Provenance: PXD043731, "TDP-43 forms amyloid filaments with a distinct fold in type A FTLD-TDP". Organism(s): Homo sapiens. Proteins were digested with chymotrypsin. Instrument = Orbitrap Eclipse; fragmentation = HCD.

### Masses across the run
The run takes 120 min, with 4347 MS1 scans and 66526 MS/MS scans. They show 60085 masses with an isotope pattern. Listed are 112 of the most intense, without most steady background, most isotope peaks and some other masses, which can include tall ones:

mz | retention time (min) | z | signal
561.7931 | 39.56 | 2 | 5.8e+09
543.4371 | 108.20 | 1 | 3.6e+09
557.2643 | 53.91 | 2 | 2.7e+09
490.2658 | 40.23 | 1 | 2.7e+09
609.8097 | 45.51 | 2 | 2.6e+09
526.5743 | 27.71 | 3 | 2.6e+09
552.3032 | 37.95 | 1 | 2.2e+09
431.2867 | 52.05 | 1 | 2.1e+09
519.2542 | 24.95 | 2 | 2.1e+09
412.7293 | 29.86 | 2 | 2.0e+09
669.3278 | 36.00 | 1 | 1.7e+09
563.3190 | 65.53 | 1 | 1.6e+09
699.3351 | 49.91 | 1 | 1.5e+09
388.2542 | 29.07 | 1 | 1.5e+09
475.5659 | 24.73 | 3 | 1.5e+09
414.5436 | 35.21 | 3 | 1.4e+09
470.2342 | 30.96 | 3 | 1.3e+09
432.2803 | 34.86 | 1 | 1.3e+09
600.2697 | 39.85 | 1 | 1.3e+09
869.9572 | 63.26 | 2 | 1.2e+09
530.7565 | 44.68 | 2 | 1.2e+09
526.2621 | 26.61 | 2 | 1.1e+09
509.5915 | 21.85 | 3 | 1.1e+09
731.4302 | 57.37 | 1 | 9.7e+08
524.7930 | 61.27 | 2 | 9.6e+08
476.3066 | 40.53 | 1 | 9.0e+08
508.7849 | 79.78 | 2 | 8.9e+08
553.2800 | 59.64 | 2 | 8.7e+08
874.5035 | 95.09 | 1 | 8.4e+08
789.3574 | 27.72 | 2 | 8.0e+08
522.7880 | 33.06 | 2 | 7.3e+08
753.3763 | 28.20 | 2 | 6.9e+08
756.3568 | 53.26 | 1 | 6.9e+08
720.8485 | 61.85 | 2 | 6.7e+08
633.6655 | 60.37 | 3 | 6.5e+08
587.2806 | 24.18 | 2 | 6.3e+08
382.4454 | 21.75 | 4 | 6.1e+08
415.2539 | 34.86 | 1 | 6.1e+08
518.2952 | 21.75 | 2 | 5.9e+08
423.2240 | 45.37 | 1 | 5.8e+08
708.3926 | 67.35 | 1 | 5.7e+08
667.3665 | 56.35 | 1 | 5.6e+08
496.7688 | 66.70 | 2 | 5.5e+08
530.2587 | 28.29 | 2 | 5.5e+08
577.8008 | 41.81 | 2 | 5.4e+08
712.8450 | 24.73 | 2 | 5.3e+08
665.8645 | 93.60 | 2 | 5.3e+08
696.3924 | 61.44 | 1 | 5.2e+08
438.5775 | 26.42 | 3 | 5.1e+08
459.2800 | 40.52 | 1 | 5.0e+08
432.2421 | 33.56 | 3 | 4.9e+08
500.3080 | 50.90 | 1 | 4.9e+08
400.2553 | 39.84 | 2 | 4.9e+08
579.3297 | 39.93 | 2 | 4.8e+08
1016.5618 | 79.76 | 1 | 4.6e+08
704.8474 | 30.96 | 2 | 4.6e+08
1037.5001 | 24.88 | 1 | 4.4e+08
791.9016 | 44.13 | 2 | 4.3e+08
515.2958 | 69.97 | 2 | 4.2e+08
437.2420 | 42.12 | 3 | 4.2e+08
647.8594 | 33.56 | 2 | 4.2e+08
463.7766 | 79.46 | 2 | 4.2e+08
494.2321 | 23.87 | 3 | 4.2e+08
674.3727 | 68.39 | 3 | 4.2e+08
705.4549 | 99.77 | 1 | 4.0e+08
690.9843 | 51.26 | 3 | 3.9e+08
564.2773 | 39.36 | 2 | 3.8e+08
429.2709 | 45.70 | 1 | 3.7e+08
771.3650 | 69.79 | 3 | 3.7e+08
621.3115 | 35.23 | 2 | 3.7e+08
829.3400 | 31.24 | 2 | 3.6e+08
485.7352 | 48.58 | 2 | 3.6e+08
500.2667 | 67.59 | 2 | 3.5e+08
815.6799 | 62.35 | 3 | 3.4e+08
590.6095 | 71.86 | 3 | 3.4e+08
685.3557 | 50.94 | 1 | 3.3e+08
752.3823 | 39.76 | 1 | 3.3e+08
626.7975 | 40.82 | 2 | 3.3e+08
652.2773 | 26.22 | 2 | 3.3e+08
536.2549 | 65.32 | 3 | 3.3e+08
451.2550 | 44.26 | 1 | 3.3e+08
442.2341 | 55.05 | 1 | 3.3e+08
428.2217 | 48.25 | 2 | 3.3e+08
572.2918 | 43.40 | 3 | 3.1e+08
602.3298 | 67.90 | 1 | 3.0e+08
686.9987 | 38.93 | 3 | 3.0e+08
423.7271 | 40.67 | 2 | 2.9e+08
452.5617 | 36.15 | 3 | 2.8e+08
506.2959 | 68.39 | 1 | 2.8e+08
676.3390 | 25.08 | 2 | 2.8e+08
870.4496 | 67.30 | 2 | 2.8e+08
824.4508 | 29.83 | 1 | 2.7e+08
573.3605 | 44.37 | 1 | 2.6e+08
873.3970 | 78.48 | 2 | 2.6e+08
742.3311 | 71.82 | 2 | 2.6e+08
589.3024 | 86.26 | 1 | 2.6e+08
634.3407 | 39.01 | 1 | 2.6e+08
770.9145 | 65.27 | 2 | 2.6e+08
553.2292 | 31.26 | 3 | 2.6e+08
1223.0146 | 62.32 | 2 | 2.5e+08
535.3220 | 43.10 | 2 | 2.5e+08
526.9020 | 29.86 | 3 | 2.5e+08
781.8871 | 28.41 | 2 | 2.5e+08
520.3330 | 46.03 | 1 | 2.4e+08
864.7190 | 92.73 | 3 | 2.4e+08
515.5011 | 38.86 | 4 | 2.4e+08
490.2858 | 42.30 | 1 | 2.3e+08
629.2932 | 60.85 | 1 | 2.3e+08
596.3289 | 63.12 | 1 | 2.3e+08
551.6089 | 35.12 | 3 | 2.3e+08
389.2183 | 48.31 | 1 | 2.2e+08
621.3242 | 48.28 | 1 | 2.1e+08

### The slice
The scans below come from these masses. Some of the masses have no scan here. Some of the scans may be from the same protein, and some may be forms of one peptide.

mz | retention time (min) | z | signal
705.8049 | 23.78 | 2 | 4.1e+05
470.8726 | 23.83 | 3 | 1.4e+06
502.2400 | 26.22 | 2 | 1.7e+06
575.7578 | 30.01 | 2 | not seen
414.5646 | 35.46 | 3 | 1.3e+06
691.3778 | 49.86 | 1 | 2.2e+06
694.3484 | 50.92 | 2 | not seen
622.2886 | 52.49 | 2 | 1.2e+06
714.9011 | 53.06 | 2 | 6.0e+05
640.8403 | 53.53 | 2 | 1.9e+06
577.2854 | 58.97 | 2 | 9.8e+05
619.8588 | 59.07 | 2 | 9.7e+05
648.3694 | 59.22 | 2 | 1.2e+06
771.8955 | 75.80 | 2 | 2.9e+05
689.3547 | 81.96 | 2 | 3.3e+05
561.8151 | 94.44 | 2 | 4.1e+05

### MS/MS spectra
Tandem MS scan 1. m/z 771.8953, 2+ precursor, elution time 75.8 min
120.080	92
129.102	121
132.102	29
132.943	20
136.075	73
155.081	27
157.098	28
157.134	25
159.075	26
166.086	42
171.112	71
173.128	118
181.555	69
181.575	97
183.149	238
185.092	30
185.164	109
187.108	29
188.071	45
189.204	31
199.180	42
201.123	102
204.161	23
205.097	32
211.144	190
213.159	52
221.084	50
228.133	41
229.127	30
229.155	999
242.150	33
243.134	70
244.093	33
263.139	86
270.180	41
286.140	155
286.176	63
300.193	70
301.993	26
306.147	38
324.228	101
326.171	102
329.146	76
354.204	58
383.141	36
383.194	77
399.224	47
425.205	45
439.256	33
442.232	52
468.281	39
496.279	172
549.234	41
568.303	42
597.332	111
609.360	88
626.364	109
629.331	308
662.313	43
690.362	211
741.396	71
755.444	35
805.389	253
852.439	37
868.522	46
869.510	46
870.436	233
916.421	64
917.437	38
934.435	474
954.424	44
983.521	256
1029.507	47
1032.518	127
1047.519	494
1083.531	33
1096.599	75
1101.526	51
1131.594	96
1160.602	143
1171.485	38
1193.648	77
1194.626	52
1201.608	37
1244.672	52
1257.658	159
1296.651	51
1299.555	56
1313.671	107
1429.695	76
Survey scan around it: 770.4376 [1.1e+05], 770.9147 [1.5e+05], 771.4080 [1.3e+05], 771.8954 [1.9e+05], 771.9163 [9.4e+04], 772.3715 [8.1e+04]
Fragment matches:
- 132.102: y1+
- 229.155: y2+
- 286.176: y3+
- 690.362: y6+
- 805.389: y7+
- 934.435: y8+
- 1047.519: y9+
- 1160.602: y10+
- 1257.658: y11+
- 629.331: y11++
- 1429.695: y13+
- 171.112: b2+
- 286.140: b3+
- 383.194: b4+
- 496.279: b5+
- 609.360: b6+
- 211.144: y2-H2O+
- 626.364: y6-CH4SO+
- 741.396: y7-CH4SO+
- 870.436: y8-CH4SO+
- 916.421: y8-H2O+
- 983.521: y9-CH4SO+
- 1029.507: y9-H2O+
- 1096.599: y10-CH4SO+
- 597.332: y11-CH4SO++
- 468.281: a5+
- 155.081: int GP
- 243.134: int LE
- 324.228: int PLL
- 326.171: int DPL
- 439.256: int DPLL
- 568.303: int PLLED
Match: IGDPLLEDTRM[Oxidation]GPL (very strong, 99%)
Protein: 4-trimethylaminobutyraldehyde dehydrogenase (ALDH9A1, P49189)

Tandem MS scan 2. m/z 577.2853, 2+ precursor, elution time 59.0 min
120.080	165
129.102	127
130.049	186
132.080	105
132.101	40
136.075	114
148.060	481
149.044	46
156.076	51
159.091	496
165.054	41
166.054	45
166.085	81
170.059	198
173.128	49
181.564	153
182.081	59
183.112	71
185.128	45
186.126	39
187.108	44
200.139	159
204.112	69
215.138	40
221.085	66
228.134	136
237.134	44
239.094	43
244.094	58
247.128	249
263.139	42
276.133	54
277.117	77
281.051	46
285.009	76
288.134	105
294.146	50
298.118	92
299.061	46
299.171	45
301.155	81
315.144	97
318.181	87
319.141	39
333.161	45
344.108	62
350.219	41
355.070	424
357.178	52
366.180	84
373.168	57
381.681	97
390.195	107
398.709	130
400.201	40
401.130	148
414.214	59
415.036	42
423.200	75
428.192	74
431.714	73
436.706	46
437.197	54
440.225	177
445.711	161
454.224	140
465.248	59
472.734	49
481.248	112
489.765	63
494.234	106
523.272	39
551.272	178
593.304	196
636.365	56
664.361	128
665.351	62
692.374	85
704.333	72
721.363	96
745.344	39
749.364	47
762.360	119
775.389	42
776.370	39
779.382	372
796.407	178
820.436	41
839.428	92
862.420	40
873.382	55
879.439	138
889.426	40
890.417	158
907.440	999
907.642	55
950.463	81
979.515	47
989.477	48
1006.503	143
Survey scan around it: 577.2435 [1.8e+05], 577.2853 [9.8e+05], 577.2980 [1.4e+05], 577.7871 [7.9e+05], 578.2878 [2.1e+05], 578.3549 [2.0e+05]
Fragment matches:
- 148.060: y1+
- 247.128: y2+
- 839.428: y7+
- 315.144: b2+
- 414.214: b3+
- 551.272: b4+
- 664.361: b5+
- 779.382: b6+
- 390.195: b6++
- 907.440: b7+
- 454.224: b7++
- 1006.503: b8+
- 130.049: y1-H2O+
- 357.178: y3-H2O+
- 950.463: y8-NH3+
- 298.118: b2-NH3+
- 762.360: b6-NH3+
- 381.681: b6-NH3++
- 889.426: b7-H2O+
- 890.417: b7-NH3+
- 445.711: b7-NH3++
- 989.477: b8-NH3+
- 636.365: a5+
- 200.139: int QV-CO
- 228.134: int QV
- 237.134: int VH
- 244.094: int DQ
- 350.219: int VHL
- 465.248: int VHLD
- 494.234: int HLDQ
- 159.091: immonium W
Match: WQVHLDQVE (very strong, 99%)
Protein: Cathepsin D (CTSD, P07339)

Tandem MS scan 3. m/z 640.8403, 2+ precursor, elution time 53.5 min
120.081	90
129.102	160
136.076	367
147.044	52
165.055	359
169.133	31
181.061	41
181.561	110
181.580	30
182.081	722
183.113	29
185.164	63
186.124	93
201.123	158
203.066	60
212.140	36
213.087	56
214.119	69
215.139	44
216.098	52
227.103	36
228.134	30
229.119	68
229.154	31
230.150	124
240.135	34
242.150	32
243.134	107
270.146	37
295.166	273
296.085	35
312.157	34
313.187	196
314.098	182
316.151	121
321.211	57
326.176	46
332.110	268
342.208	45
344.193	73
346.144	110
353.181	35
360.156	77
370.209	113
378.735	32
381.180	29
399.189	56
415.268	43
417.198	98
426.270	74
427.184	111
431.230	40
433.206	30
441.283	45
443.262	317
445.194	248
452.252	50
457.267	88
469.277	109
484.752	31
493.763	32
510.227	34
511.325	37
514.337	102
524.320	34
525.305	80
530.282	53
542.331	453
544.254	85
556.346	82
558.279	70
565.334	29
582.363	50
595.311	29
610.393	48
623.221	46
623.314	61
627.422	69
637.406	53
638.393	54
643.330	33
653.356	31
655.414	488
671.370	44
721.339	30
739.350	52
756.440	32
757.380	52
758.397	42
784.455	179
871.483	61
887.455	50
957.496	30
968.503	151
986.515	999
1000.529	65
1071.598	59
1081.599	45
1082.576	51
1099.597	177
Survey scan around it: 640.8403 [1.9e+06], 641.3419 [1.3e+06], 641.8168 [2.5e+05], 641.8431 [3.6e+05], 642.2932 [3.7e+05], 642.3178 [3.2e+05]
Fragment matches:
- 182.081: y1+
- 295.166: y2+
- 739.350: y6+
- 230.150: b2+
- 344.193: b3+
- 443.262: b4+
- 542.331: b5+
- 655.414: b6+
- 784.455: b7+
- 871.483: b8+
- 986.515: b9+
- 493.763: b9++
- 1099.597: b10+
- 721.339: y6-H2O+
- 212.140: b2-H2O+
- 524.320: b5-H2O+
- 525.305: b5-NH3+
- 637.406: b6-H2O+
- 638.393: b6-NH3+
- 968.503: b9-H2O+
- 484.752: b9-H2O++
- 1081.599: b10-H2O+
- 1082.576: b10-NH3+
- 415.268: a4+
- 514.337: a5+
- 627.422: a6+
- 1071.598: a10+
- 186.124: int NV-CO
- 201.123: int DL-CO
- 203.066: int SD
- 214.119: int NV
- 215.139: int IE-CO
- 229.119: int DL
- 243.134: int IE
- 313.187: int NVV
- 314.098: int ESD-H2O
- 316.151: int SDL
- 332.110: int ESD
- 426.270: int NVVI
- 441.283: int KNVV
- 445.194: int IESD
- 136.076: immonium Y
Match: TKNVVIESDLY (very strong, 99%)
Protein: Vexin (VXN, Q8TAG6)

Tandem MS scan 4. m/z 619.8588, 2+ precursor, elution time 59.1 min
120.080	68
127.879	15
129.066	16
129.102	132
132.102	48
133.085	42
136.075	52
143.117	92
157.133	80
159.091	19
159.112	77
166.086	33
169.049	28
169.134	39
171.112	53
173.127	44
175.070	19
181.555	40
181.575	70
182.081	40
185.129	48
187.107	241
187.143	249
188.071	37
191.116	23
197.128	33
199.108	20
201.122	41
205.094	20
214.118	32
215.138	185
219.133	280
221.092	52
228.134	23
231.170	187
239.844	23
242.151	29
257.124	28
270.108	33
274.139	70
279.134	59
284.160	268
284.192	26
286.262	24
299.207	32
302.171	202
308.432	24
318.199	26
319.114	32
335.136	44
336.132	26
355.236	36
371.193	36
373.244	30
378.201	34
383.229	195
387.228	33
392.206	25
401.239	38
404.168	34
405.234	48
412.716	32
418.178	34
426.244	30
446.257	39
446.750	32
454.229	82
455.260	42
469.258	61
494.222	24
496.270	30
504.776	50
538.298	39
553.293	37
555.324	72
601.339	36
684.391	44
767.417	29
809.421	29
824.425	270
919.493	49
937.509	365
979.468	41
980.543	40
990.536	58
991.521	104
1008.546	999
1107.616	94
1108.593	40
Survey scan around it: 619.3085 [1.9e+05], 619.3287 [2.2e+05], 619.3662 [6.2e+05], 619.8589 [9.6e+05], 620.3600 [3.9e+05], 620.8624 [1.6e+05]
Fragment matches:
- 132.102: y1+
- 231.170: y2+
- 684.391: y7+
- 299.207: b3+
- 555.324: b5+
- 824.425: b8+
- 412.716: b8++
- 937.509: b9+
- 469.258: b9++
- 1008.546: b10+
- 504.776: b10++
- 1107.616: b11+
- 538.298: b5-NH3+
- 919.493: b9-H2O+
- 990.536: b10-H2O+
- 991.521: b10-NH3+
- 242.151: int GLA
- 270.108: int PDG
- 454.229: int PDGLA
- 553.293: int PDGLAV
Match: KAVQQPDGLAVL (very strong, 99%)
Protein: Carbonic anhydrase 2 (CA2, P00918)

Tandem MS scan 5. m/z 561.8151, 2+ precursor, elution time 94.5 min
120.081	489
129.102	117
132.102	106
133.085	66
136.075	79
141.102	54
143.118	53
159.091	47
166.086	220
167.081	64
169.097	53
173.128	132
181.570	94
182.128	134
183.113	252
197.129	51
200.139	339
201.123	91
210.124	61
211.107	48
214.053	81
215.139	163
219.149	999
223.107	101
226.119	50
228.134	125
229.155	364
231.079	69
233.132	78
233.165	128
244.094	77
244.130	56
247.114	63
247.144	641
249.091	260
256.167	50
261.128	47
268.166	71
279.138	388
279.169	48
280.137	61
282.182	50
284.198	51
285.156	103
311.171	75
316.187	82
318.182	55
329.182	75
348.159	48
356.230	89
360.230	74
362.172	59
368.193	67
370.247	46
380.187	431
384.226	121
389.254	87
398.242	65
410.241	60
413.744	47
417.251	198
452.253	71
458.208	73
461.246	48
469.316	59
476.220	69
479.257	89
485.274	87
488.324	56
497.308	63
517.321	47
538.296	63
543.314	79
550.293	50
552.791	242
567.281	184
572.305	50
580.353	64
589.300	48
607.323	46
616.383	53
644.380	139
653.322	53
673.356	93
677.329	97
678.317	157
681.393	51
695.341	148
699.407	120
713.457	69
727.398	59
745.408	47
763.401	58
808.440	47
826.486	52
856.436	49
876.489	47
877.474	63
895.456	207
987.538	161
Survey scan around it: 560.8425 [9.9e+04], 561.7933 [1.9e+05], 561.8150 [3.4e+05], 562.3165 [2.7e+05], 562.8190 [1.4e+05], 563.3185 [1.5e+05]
Fragment matches:
- 132.102: y1+
- 279.138: y2+
- 380.187: y3+
- 479.257: y4+
- 550.293: y5+
- 607.323: y6+
- 763.401: y8+
- 876.489: y9+
- 247.144: b2+
- 360.230: b3+
- 417.251: b4+
- 644.380: b7+
- 215.139: y2-CH4SO+
- 261.128: y2-H2O+
- 316.187: y3-CH4SO+
- 362.172: y3-H2O+
- 461.246: y4-H2O+
- 543.314: y6-CH4SO+
- 589.300: y6-H2O+
- 699.407: y8-CH4SO+
- 826.486: b9-H2O+
- 219.149: a2+
- 389.254: a4+
- 616.383: a7+
- 228.134: int VGA
- 285.156: int GVGA
- 318.182: int FIG
- 329.182: int GAVT
- 348.159: int VTM[Oxidation]
- 120.081: immonium F
Match: VFIGVGAVTM[Oxidation]L (very strong, 99%)
Protein: CD82 antigen (CD82, P27701)

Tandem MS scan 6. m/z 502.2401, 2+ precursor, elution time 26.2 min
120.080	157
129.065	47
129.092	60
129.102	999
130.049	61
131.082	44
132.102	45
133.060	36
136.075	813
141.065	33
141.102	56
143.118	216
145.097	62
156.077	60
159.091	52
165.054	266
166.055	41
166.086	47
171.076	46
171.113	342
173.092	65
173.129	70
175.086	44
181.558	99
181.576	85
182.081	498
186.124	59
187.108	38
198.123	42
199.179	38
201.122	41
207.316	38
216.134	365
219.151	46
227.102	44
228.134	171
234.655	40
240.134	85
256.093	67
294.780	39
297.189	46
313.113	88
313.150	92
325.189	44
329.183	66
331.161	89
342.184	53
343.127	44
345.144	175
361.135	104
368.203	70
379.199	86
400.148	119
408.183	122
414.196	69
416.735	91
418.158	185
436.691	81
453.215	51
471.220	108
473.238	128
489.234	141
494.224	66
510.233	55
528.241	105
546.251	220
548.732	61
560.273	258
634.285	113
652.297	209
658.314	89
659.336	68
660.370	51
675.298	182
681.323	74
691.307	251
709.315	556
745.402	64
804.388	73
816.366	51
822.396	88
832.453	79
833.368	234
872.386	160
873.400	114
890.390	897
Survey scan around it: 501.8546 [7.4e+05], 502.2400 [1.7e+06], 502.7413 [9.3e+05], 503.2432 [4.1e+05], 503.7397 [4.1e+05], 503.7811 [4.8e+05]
Fragment matches:
- 182.081: y1+
- 345.144: y2+
- 473.238: y3+
- 560.273: y4+
- 675.298: y5+
- 833.368: y7+
- 890.390: y8+
- 171.113: b2+
- 228.134: b3+
- 329.183: b4+
- 659.336: b7+
- 822.396: b8+
- 408.183: y7-H2O++
- 872.386: y8-H2O+
- 436.691: y8-H2O++
- 804.388: b8-H2O+
- 143.118: a2+
- 313.150: int DSK-H2O
- 331.161: int DSK
- 361.135: int GTDS
- 379.199: int SKY
- 494.224: int DSKY
- 136.075: immonium Y
Match: LGGTDSKYY (very strong, 99%)
Protein: Cathepsin D (CTSD, P07339)

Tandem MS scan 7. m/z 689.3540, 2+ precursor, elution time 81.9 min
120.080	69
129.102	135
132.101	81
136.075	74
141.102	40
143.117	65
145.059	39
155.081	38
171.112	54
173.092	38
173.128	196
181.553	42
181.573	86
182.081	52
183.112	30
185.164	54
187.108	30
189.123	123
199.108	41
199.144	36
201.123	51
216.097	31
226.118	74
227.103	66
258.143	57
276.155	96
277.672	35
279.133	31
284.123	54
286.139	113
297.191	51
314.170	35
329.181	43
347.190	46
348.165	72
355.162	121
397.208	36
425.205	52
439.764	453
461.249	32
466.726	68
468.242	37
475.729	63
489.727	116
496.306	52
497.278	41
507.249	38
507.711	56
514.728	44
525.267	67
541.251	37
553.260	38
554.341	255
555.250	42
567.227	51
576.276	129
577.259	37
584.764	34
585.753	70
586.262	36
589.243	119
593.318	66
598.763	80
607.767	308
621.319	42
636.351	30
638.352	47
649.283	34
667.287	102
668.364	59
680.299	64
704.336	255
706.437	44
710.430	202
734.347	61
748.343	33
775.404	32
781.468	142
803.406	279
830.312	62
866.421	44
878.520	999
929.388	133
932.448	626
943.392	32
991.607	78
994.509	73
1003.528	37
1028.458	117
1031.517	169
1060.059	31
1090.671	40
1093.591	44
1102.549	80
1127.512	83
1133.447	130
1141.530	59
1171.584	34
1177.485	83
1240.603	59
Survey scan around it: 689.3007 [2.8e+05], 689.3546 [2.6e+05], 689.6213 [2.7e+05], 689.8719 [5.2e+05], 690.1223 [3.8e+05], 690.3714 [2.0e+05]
Fragment matches:
- 132.101: y1+
- 189.123: y2+
- 276.155: y3+
- 347.190: y4+
- 348.165: b3+
- 461.249: b4+
- 576.276: b5+
- 704.336: b6+
- 803.406: b7+
- 932.448: b8+
- 466.726: b8++
- 1031.517: b9+
- 1102.549: b10+
- 171.112: y2-H2O+
- 258.143: y3-H2O+
- 329.181: y4-H2O+
- 507.249: b9-H2O++
- 1171.584: b11-H2O+
- 183.112: a2+
- 775.404: a7+
- 216.097: int ASG
Match: [Gln->pyro-Glu]-QVHLDQVEVASGL (very strong, 99%)
Protein: Cathepsin D (CTSD, P07339)

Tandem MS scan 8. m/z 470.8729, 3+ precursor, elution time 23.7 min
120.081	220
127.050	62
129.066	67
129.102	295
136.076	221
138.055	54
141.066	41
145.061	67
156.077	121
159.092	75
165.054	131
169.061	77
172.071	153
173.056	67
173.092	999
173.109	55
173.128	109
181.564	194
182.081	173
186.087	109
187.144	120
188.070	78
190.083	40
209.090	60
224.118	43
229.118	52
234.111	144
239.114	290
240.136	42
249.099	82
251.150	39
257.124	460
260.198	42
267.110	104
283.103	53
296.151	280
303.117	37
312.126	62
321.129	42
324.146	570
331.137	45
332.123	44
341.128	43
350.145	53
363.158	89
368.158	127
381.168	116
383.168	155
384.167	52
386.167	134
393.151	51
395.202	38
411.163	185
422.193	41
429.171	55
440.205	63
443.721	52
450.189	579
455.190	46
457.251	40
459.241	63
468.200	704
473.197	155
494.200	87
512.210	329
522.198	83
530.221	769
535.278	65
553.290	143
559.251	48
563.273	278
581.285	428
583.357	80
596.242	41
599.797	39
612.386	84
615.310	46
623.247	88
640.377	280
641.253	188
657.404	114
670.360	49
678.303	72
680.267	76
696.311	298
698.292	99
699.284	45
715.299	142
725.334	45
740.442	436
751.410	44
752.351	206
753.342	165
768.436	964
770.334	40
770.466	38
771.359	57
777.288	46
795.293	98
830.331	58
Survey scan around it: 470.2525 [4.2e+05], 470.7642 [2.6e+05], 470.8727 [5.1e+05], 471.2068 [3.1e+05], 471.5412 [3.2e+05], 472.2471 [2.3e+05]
Fragment matches:
- 257.124: y2+
- 129.066: y2++
- 386.167: y3+
- 473.197: y4+
- 530.221: y5+
- 715.299: y7+
- 830.331: y8+
- 324.146: b2+
- 381.168: b3+
- 468.200: b4+
- 581.285: b5+
- 696.311: b6+
- 239.114: y2-H2O+
- 368.158: y3-H2O+
- 455.190: y4-H2O+
- 512.210: y5-H2O+
- 641.253: y6-NH3+
- 321.129: y6-NH3++
- 363.158: b3-H2O+
- 182.081: b3-H2O++
- 450.189: b4-H2O+
- 563.273: b5-H2O+
- 678.303: b6-H2O+
- 296.151: a2+
- 440.205: a4+
- 553.290: a5+
- 127.050: int GS-H2O
- 145.061: int GS
- 173.056: int DG
- 186.087: int GQ
- 229.118: int LD
- 249.099: int EH-H2O
- 267.110: int EH
- 411.163: int GSEH
- 159.092: immonium W
Match: HWGSLDGQGSEHT (very strong, 99%)
Protein: Carbonic anhydrase 2 (CA2, P00918)

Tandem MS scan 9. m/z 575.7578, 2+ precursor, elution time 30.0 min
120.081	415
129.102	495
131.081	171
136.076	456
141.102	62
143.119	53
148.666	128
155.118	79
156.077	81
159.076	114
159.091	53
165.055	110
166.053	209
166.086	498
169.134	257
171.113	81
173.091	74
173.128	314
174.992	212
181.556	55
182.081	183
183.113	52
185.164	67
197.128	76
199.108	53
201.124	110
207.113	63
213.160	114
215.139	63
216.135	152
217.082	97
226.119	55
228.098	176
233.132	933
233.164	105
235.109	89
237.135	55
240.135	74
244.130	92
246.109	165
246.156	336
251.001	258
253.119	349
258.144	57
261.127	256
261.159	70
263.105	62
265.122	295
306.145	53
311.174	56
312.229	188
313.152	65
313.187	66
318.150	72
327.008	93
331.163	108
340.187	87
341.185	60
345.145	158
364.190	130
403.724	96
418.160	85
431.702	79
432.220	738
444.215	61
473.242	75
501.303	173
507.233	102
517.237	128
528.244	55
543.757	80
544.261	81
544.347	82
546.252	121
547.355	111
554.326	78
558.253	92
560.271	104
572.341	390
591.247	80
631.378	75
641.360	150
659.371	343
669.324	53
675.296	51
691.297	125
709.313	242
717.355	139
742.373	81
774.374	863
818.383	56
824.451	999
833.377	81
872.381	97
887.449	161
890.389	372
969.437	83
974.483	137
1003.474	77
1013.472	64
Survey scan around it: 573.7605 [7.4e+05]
Compared with scan 6, this peptide measures about 147.04 Da heavier. Shared peaks include that scan's y1+, y2+, y3+, y4+, y5+, y7+ and y8+. Shifted by that mass: that scan's b2+ to 318.150 (b3+ here), b8+ to 969.437 (b9+ here).
Fragment matches:
- 182.081: y1+
- 345.145: y2+
- 473.242: y3+
- 560.271: y4+
- 675.296: y5+
- 833.377: y7+
- 890.389: y8+
- 1003.474: y9+
- 261.127: b2+
- 318.150: b3+
- 591.247: b6+
- 969.437: b9+
- 872.381: y8-H2O+
- 197.128: b2-CH4SO+
- 311.174: b4-CH4SO+
- 742.373: b8-CH4SO+
- 233.132: a2+
- 543.757: precursor-CH4SO++
- 136.076: immonium Y
- 544.261: precursor-CH4SO++ 13C
Match: M[Oxidation]LGGTDSKYY (very strong, 99%)
Protein: Cathepsin D (CTSD, P07339)

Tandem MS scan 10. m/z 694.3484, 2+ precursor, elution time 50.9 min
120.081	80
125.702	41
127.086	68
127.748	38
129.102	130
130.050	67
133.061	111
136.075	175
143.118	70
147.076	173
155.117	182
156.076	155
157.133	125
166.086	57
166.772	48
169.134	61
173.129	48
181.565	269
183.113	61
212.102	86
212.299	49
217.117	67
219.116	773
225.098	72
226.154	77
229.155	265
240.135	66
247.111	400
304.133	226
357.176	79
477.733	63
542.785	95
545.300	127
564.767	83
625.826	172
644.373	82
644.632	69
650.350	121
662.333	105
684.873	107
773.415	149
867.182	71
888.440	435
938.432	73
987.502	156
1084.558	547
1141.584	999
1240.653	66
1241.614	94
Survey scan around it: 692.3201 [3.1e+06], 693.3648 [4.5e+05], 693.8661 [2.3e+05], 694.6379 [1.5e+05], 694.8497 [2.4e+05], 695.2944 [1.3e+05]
Fragment matches:
- 147.076: y1+
- 545.300: y4+
- 644.373: y5+
- 773.415: y6+
- 888.440: y7+
- 987.502: y8+
- 1084.558: y9+
- 542.785: y9++
- 1141.584: y10+
- 1240.653: y11+
- 247.111: b2+
- 304.133: b3+
- 564.767: b10++
- 1241.614: b11+
- 130.050: y1-NH3+
- 183.113: b2-CH4SO+
- 240.135: b3-CH4SO+
- 219.116: a2+
Match: M[Oxidation]VGPVDEVRELQ (very strong, 99%)
Protein: Cathepsin D (CTSD, P07339)

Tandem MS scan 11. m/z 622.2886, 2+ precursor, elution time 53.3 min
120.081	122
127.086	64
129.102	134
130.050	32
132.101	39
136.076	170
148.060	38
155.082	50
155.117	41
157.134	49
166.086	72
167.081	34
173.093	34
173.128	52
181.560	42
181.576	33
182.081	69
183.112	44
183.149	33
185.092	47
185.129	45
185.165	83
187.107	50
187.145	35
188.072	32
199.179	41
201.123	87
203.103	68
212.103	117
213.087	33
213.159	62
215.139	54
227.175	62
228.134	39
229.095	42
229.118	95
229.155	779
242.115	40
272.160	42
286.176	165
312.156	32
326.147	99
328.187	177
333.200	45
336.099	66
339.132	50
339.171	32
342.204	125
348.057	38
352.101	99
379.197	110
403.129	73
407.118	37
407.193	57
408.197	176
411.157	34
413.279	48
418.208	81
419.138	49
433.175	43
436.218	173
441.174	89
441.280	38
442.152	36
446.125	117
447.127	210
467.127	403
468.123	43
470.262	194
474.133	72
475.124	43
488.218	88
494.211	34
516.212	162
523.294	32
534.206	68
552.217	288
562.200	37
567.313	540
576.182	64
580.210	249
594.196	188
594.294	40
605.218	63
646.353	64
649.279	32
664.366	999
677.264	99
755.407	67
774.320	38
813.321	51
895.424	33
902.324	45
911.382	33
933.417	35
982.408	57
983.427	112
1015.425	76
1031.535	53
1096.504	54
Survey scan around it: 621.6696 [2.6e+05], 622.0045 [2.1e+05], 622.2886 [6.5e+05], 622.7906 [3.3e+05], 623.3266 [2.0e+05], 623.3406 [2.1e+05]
Fragment matches:
- 132.101: y1+
- 229.155: y2+
- 286.176: y3+
- 470.262: y5+
- 567.313: y6+
- 664.366: y7+
- 352.101: b3+
- 467.127: b4+
- 580.210: b5+
- 677.264: b6+
- 774.320: b7+
- 1015.425: b10+
- 646.353: y7-H2O+
- 403.129: b4-CH4SO+
- 516.212: b5-CH4SO+
- 562.200: b5-H2O+
- 552.217: a5+
- 242.115: int PSG
- 379.197: int PPPS
- 433.175: int GM[Oxidation]DI
- 436.218: int PPPSG
Match: M[Oxidation]GM[Oxidation]DIPPPSGPL (very strong, 99%)
Protein: Cathepsin D (CTSD, P07339)

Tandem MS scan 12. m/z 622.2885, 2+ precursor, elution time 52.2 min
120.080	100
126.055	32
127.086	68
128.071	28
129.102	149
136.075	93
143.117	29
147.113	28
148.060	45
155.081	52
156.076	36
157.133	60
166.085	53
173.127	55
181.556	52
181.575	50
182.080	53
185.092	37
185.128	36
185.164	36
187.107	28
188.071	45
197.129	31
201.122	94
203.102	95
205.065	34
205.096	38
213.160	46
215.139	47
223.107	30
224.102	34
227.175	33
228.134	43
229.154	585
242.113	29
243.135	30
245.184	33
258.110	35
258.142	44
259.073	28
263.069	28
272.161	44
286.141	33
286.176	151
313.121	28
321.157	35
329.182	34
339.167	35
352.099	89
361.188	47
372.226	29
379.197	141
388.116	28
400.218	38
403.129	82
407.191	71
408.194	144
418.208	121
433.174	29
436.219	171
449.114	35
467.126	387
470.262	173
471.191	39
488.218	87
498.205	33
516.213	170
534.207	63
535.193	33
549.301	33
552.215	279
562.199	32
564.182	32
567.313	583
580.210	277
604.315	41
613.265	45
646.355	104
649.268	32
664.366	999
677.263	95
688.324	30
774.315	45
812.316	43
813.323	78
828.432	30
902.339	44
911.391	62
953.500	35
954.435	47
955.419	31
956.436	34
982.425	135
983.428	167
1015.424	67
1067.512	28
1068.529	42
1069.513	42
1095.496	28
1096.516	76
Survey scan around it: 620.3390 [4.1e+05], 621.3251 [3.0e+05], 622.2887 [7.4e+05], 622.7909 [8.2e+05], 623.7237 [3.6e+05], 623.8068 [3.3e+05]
The same precursor as scan 11. The peaks in common include that scan's b6+, b7+, b10+, y2+, y3+, y5+, y6+ and y7+.
Fragment matches:
- 229.154: y2+
- 286.176: y3+
- 470.262: y5+
- 567.313: y6+
- 664.366: y7+
- 205.065: b2+
- 352.099: b3+
- 467.126: b4+
- 580.210: b5+
- 677.263: b6+
- 774.315: b7+
- 1015.424: b10+
- 549.301: y6-H2O+
- 646.355: y7-H2O+
- 403.129: b4-CH4SO+
- 449.114: b4-H2O+
- 516.213: b5-CH4SO+
- 562.199: b5-H2O+
- 613.265: b6-CH4SO+
- 552.215: a5+
- 649.268: a6+
- 127.086: int GP-CO
- 155.081: int GP
- 185.092: int PS
- 224.102: int PSG-H2O
- 242.113: int PSG
- 263.069: int M[Oxidation]D
- 339.167: int PPSG
- 379.197: int PPPS
- 433.174: int GM[Oxidation]DI
- 436.219: int PPPSG
Match: M[Oxidation]GM[Oxidation]DIPPPSGPL (very strong, 99%)
Protein: Cathepsin D (CTSD, P07339)

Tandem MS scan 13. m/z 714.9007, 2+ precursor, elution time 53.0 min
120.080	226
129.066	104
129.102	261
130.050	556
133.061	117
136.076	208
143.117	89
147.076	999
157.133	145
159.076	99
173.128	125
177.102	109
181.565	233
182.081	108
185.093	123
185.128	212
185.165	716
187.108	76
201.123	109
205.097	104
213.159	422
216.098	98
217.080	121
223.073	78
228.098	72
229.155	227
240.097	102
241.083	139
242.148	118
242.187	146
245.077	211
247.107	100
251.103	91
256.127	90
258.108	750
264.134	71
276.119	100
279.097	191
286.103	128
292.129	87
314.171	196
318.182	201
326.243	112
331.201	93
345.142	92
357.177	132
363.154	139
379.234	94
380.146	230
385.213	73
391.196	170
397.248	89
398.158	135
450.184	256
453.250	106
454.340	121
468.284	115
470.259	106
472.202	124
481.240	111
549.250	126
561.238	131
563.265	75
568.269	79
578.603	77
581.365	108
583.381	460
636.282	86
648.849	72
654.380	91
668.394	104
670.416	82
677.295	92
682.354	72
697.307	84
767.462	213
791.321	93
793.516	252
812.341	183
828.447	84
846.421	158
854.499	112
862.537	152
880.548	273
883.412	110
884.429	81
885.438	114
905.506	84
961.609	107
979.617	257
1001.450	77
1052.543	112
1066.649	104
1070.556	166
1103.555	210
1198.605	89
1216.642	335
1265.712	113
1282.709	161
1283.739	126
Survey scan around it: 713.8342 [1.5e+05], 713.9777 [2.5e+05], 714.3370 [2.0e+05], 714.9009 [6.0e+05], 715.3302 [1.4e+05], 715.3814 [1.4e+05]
Fragment matches:
- 147.076: y1+
- 276.119: y2+
- 363.154: y3+
- 450.184: y4+
- 549.250: y5+
- 636.282: y6+
- 846.421: y8+
- 1103.555: y10+
- 1216.642: y11+
- 213.159: b2+
- 326.243: b3+
- 454.340: b4+
- 583.381: b5+
- 793.516: b7+
- 880.548: b8+
- 979.617: b9+
- 1066.649: b10+
- 129.066: y1-H2O+
- 130.050: y1-NH3+
- 258.108: y2-H2O+
- 345.142: y3-H2O+
- 862.537: b8-H2O+
- 961.609: b9-H2O+
- 185.165: a2+
- 173.128: int IS-CO
- 187.108: int SV
- 201.123: int IS
- 217.080: int SE
- 242.187: int LK
- 468.284: int LKEP
Match: IVLKEPISVSSEQ (very strong, 99%)
Protein: Carbonic anhydrase 2 (CA2, P00918)

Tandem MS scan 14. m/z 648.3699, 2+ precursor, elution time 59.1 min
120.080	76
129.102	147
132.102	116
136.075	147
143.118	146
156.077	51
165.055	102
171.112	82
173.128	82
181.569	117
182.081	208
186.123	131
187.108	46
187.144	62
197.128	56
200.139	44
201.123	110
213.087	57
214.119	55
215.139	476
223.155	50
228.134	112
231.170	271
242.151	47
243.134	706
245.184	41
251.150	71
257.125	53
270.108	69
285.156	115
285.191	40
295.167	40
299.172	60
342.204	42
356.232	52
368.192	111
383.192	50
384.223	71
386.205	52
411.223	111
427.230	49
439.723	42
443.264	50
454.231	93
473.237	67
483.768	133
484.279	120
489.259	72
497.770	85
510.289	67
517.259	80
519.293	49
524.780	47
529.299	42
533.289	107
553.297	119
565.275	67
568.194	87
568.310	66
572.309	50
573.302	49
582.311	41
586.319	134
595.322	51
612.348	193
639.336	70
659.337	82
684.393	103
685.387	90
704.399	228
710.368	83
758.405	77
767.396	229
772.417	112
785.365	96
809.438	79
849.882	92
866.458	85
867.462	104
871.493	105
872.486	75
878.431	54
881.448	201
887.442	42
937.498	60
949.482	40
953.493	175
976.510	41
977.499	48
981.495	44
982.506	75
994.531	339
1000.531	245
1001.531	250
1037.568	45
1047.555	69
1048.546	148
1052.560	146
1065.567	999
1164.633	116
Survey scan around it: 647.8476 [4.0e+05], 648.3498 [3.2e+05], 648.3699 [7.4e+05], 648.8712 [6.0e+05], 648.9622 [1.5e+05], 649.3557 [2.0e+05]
Compared with scan 4, this peptide measures about 57.02 Da heavier. Recurring here: scan 4's y1+, y2+ and y7+. Shifted by that mass, divided by the ion's charge: scan 4's b3+ to 356.232 (b4+ here), b5+ to 612.348 (b6+ here), b8+ to 881.448 (b9+ here), b9+ to 994.531 (b10+ here), b9++ to 497.770 (b10++ here).
Fragment matches:
- 132.102: y1+
- 231.170: y2+
- 684.393: y7+
- 186.123: b2+
- 356.232: b4+
- 612.348: b6+
- 881.448: b9+
- 994.531: b10+
- 497.770: b10++
- 1065.567: b11+
- 533.289: b11++
- 1164.633: b12+
- 595.322: b6-NH3+
- 976.510: b10-H2O+
- 977.499: b10-NH3+
- 489.259: b10-NH3++
- 1047.555: b11-H2O+
- 1048.546: b11-NH3+
- 524.780: b11-NH3++
- 1037.568: a11+
- 242.151: int GLA
- 270.108: int PDG
- 299.172: int AVQ
- 383.192: int PDGL
- 427.230: int AVQQ
- 454.231: int PDGLA
- 553.297: int PDGLAV
Match: GKAVQQPDGLAVL (very strong, 99%)
Protein: Carbonic anhydrase 2 (CA2, P00918)

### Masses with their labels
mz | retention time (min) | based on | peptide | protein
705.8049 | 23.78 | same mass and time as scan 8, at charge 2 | HWGSLDGQGSEHT | CA2
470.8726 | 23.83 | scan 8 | HWGSLDGQGSEHT | CA2
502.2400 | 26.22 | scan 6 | LGGTDSKYY | CTSD
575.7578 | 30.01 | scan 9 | M[Oxidation]LGGTDSKYY | CTSD
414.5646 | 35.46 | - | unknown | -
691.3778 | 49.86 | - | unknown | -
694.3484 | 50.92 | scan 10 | M[Oxidation]VGPVDEVRELQ | CTSD
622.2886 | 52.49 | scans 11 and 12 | M[Oxidation]GM[Oxidation]DIPPPSGPL | CTSD
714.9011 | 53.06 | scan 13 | IVLKEPISVSSEQ | CA2
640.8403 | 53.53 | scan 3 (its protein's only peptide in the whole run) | TKNVVIESDLY | VXN (rests on one peptide)
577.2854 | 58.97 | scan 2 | WQVHLDQVE | CTSD
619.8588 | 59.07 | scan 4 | KAVQQPDGLAVL | CA2
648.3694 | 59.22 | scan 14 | GKAVQQPDGLAVL | CA2
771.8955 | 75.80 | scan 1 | IGDPLLEDTRM[Oxidation]GPL | ALDH9A1
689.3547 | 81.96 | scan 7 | [Gln->pyro-Glu]-QVHLDQVEVASGL | CTSD
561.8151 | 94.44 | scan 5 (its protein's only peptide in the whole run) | VFIGVGAVTM[Oxidation]L | CD82 (rests on one peptide)

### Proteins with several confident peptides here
- Scans 2, 6, 7, 9, 10, 11 and 12: 6 peptides of Cathepsin D (CTSD, P07339). These scans cover residues 246-255, 270-283, 301-312 and 371-382 of its 412 residues.
- Scans 4, 8, 13 and 14: 4 peptides of Carbonic anhydrase 2 (CA2, P00918). These scans cover residues 96-108, 131-143 and 209-221 of its 260 residues.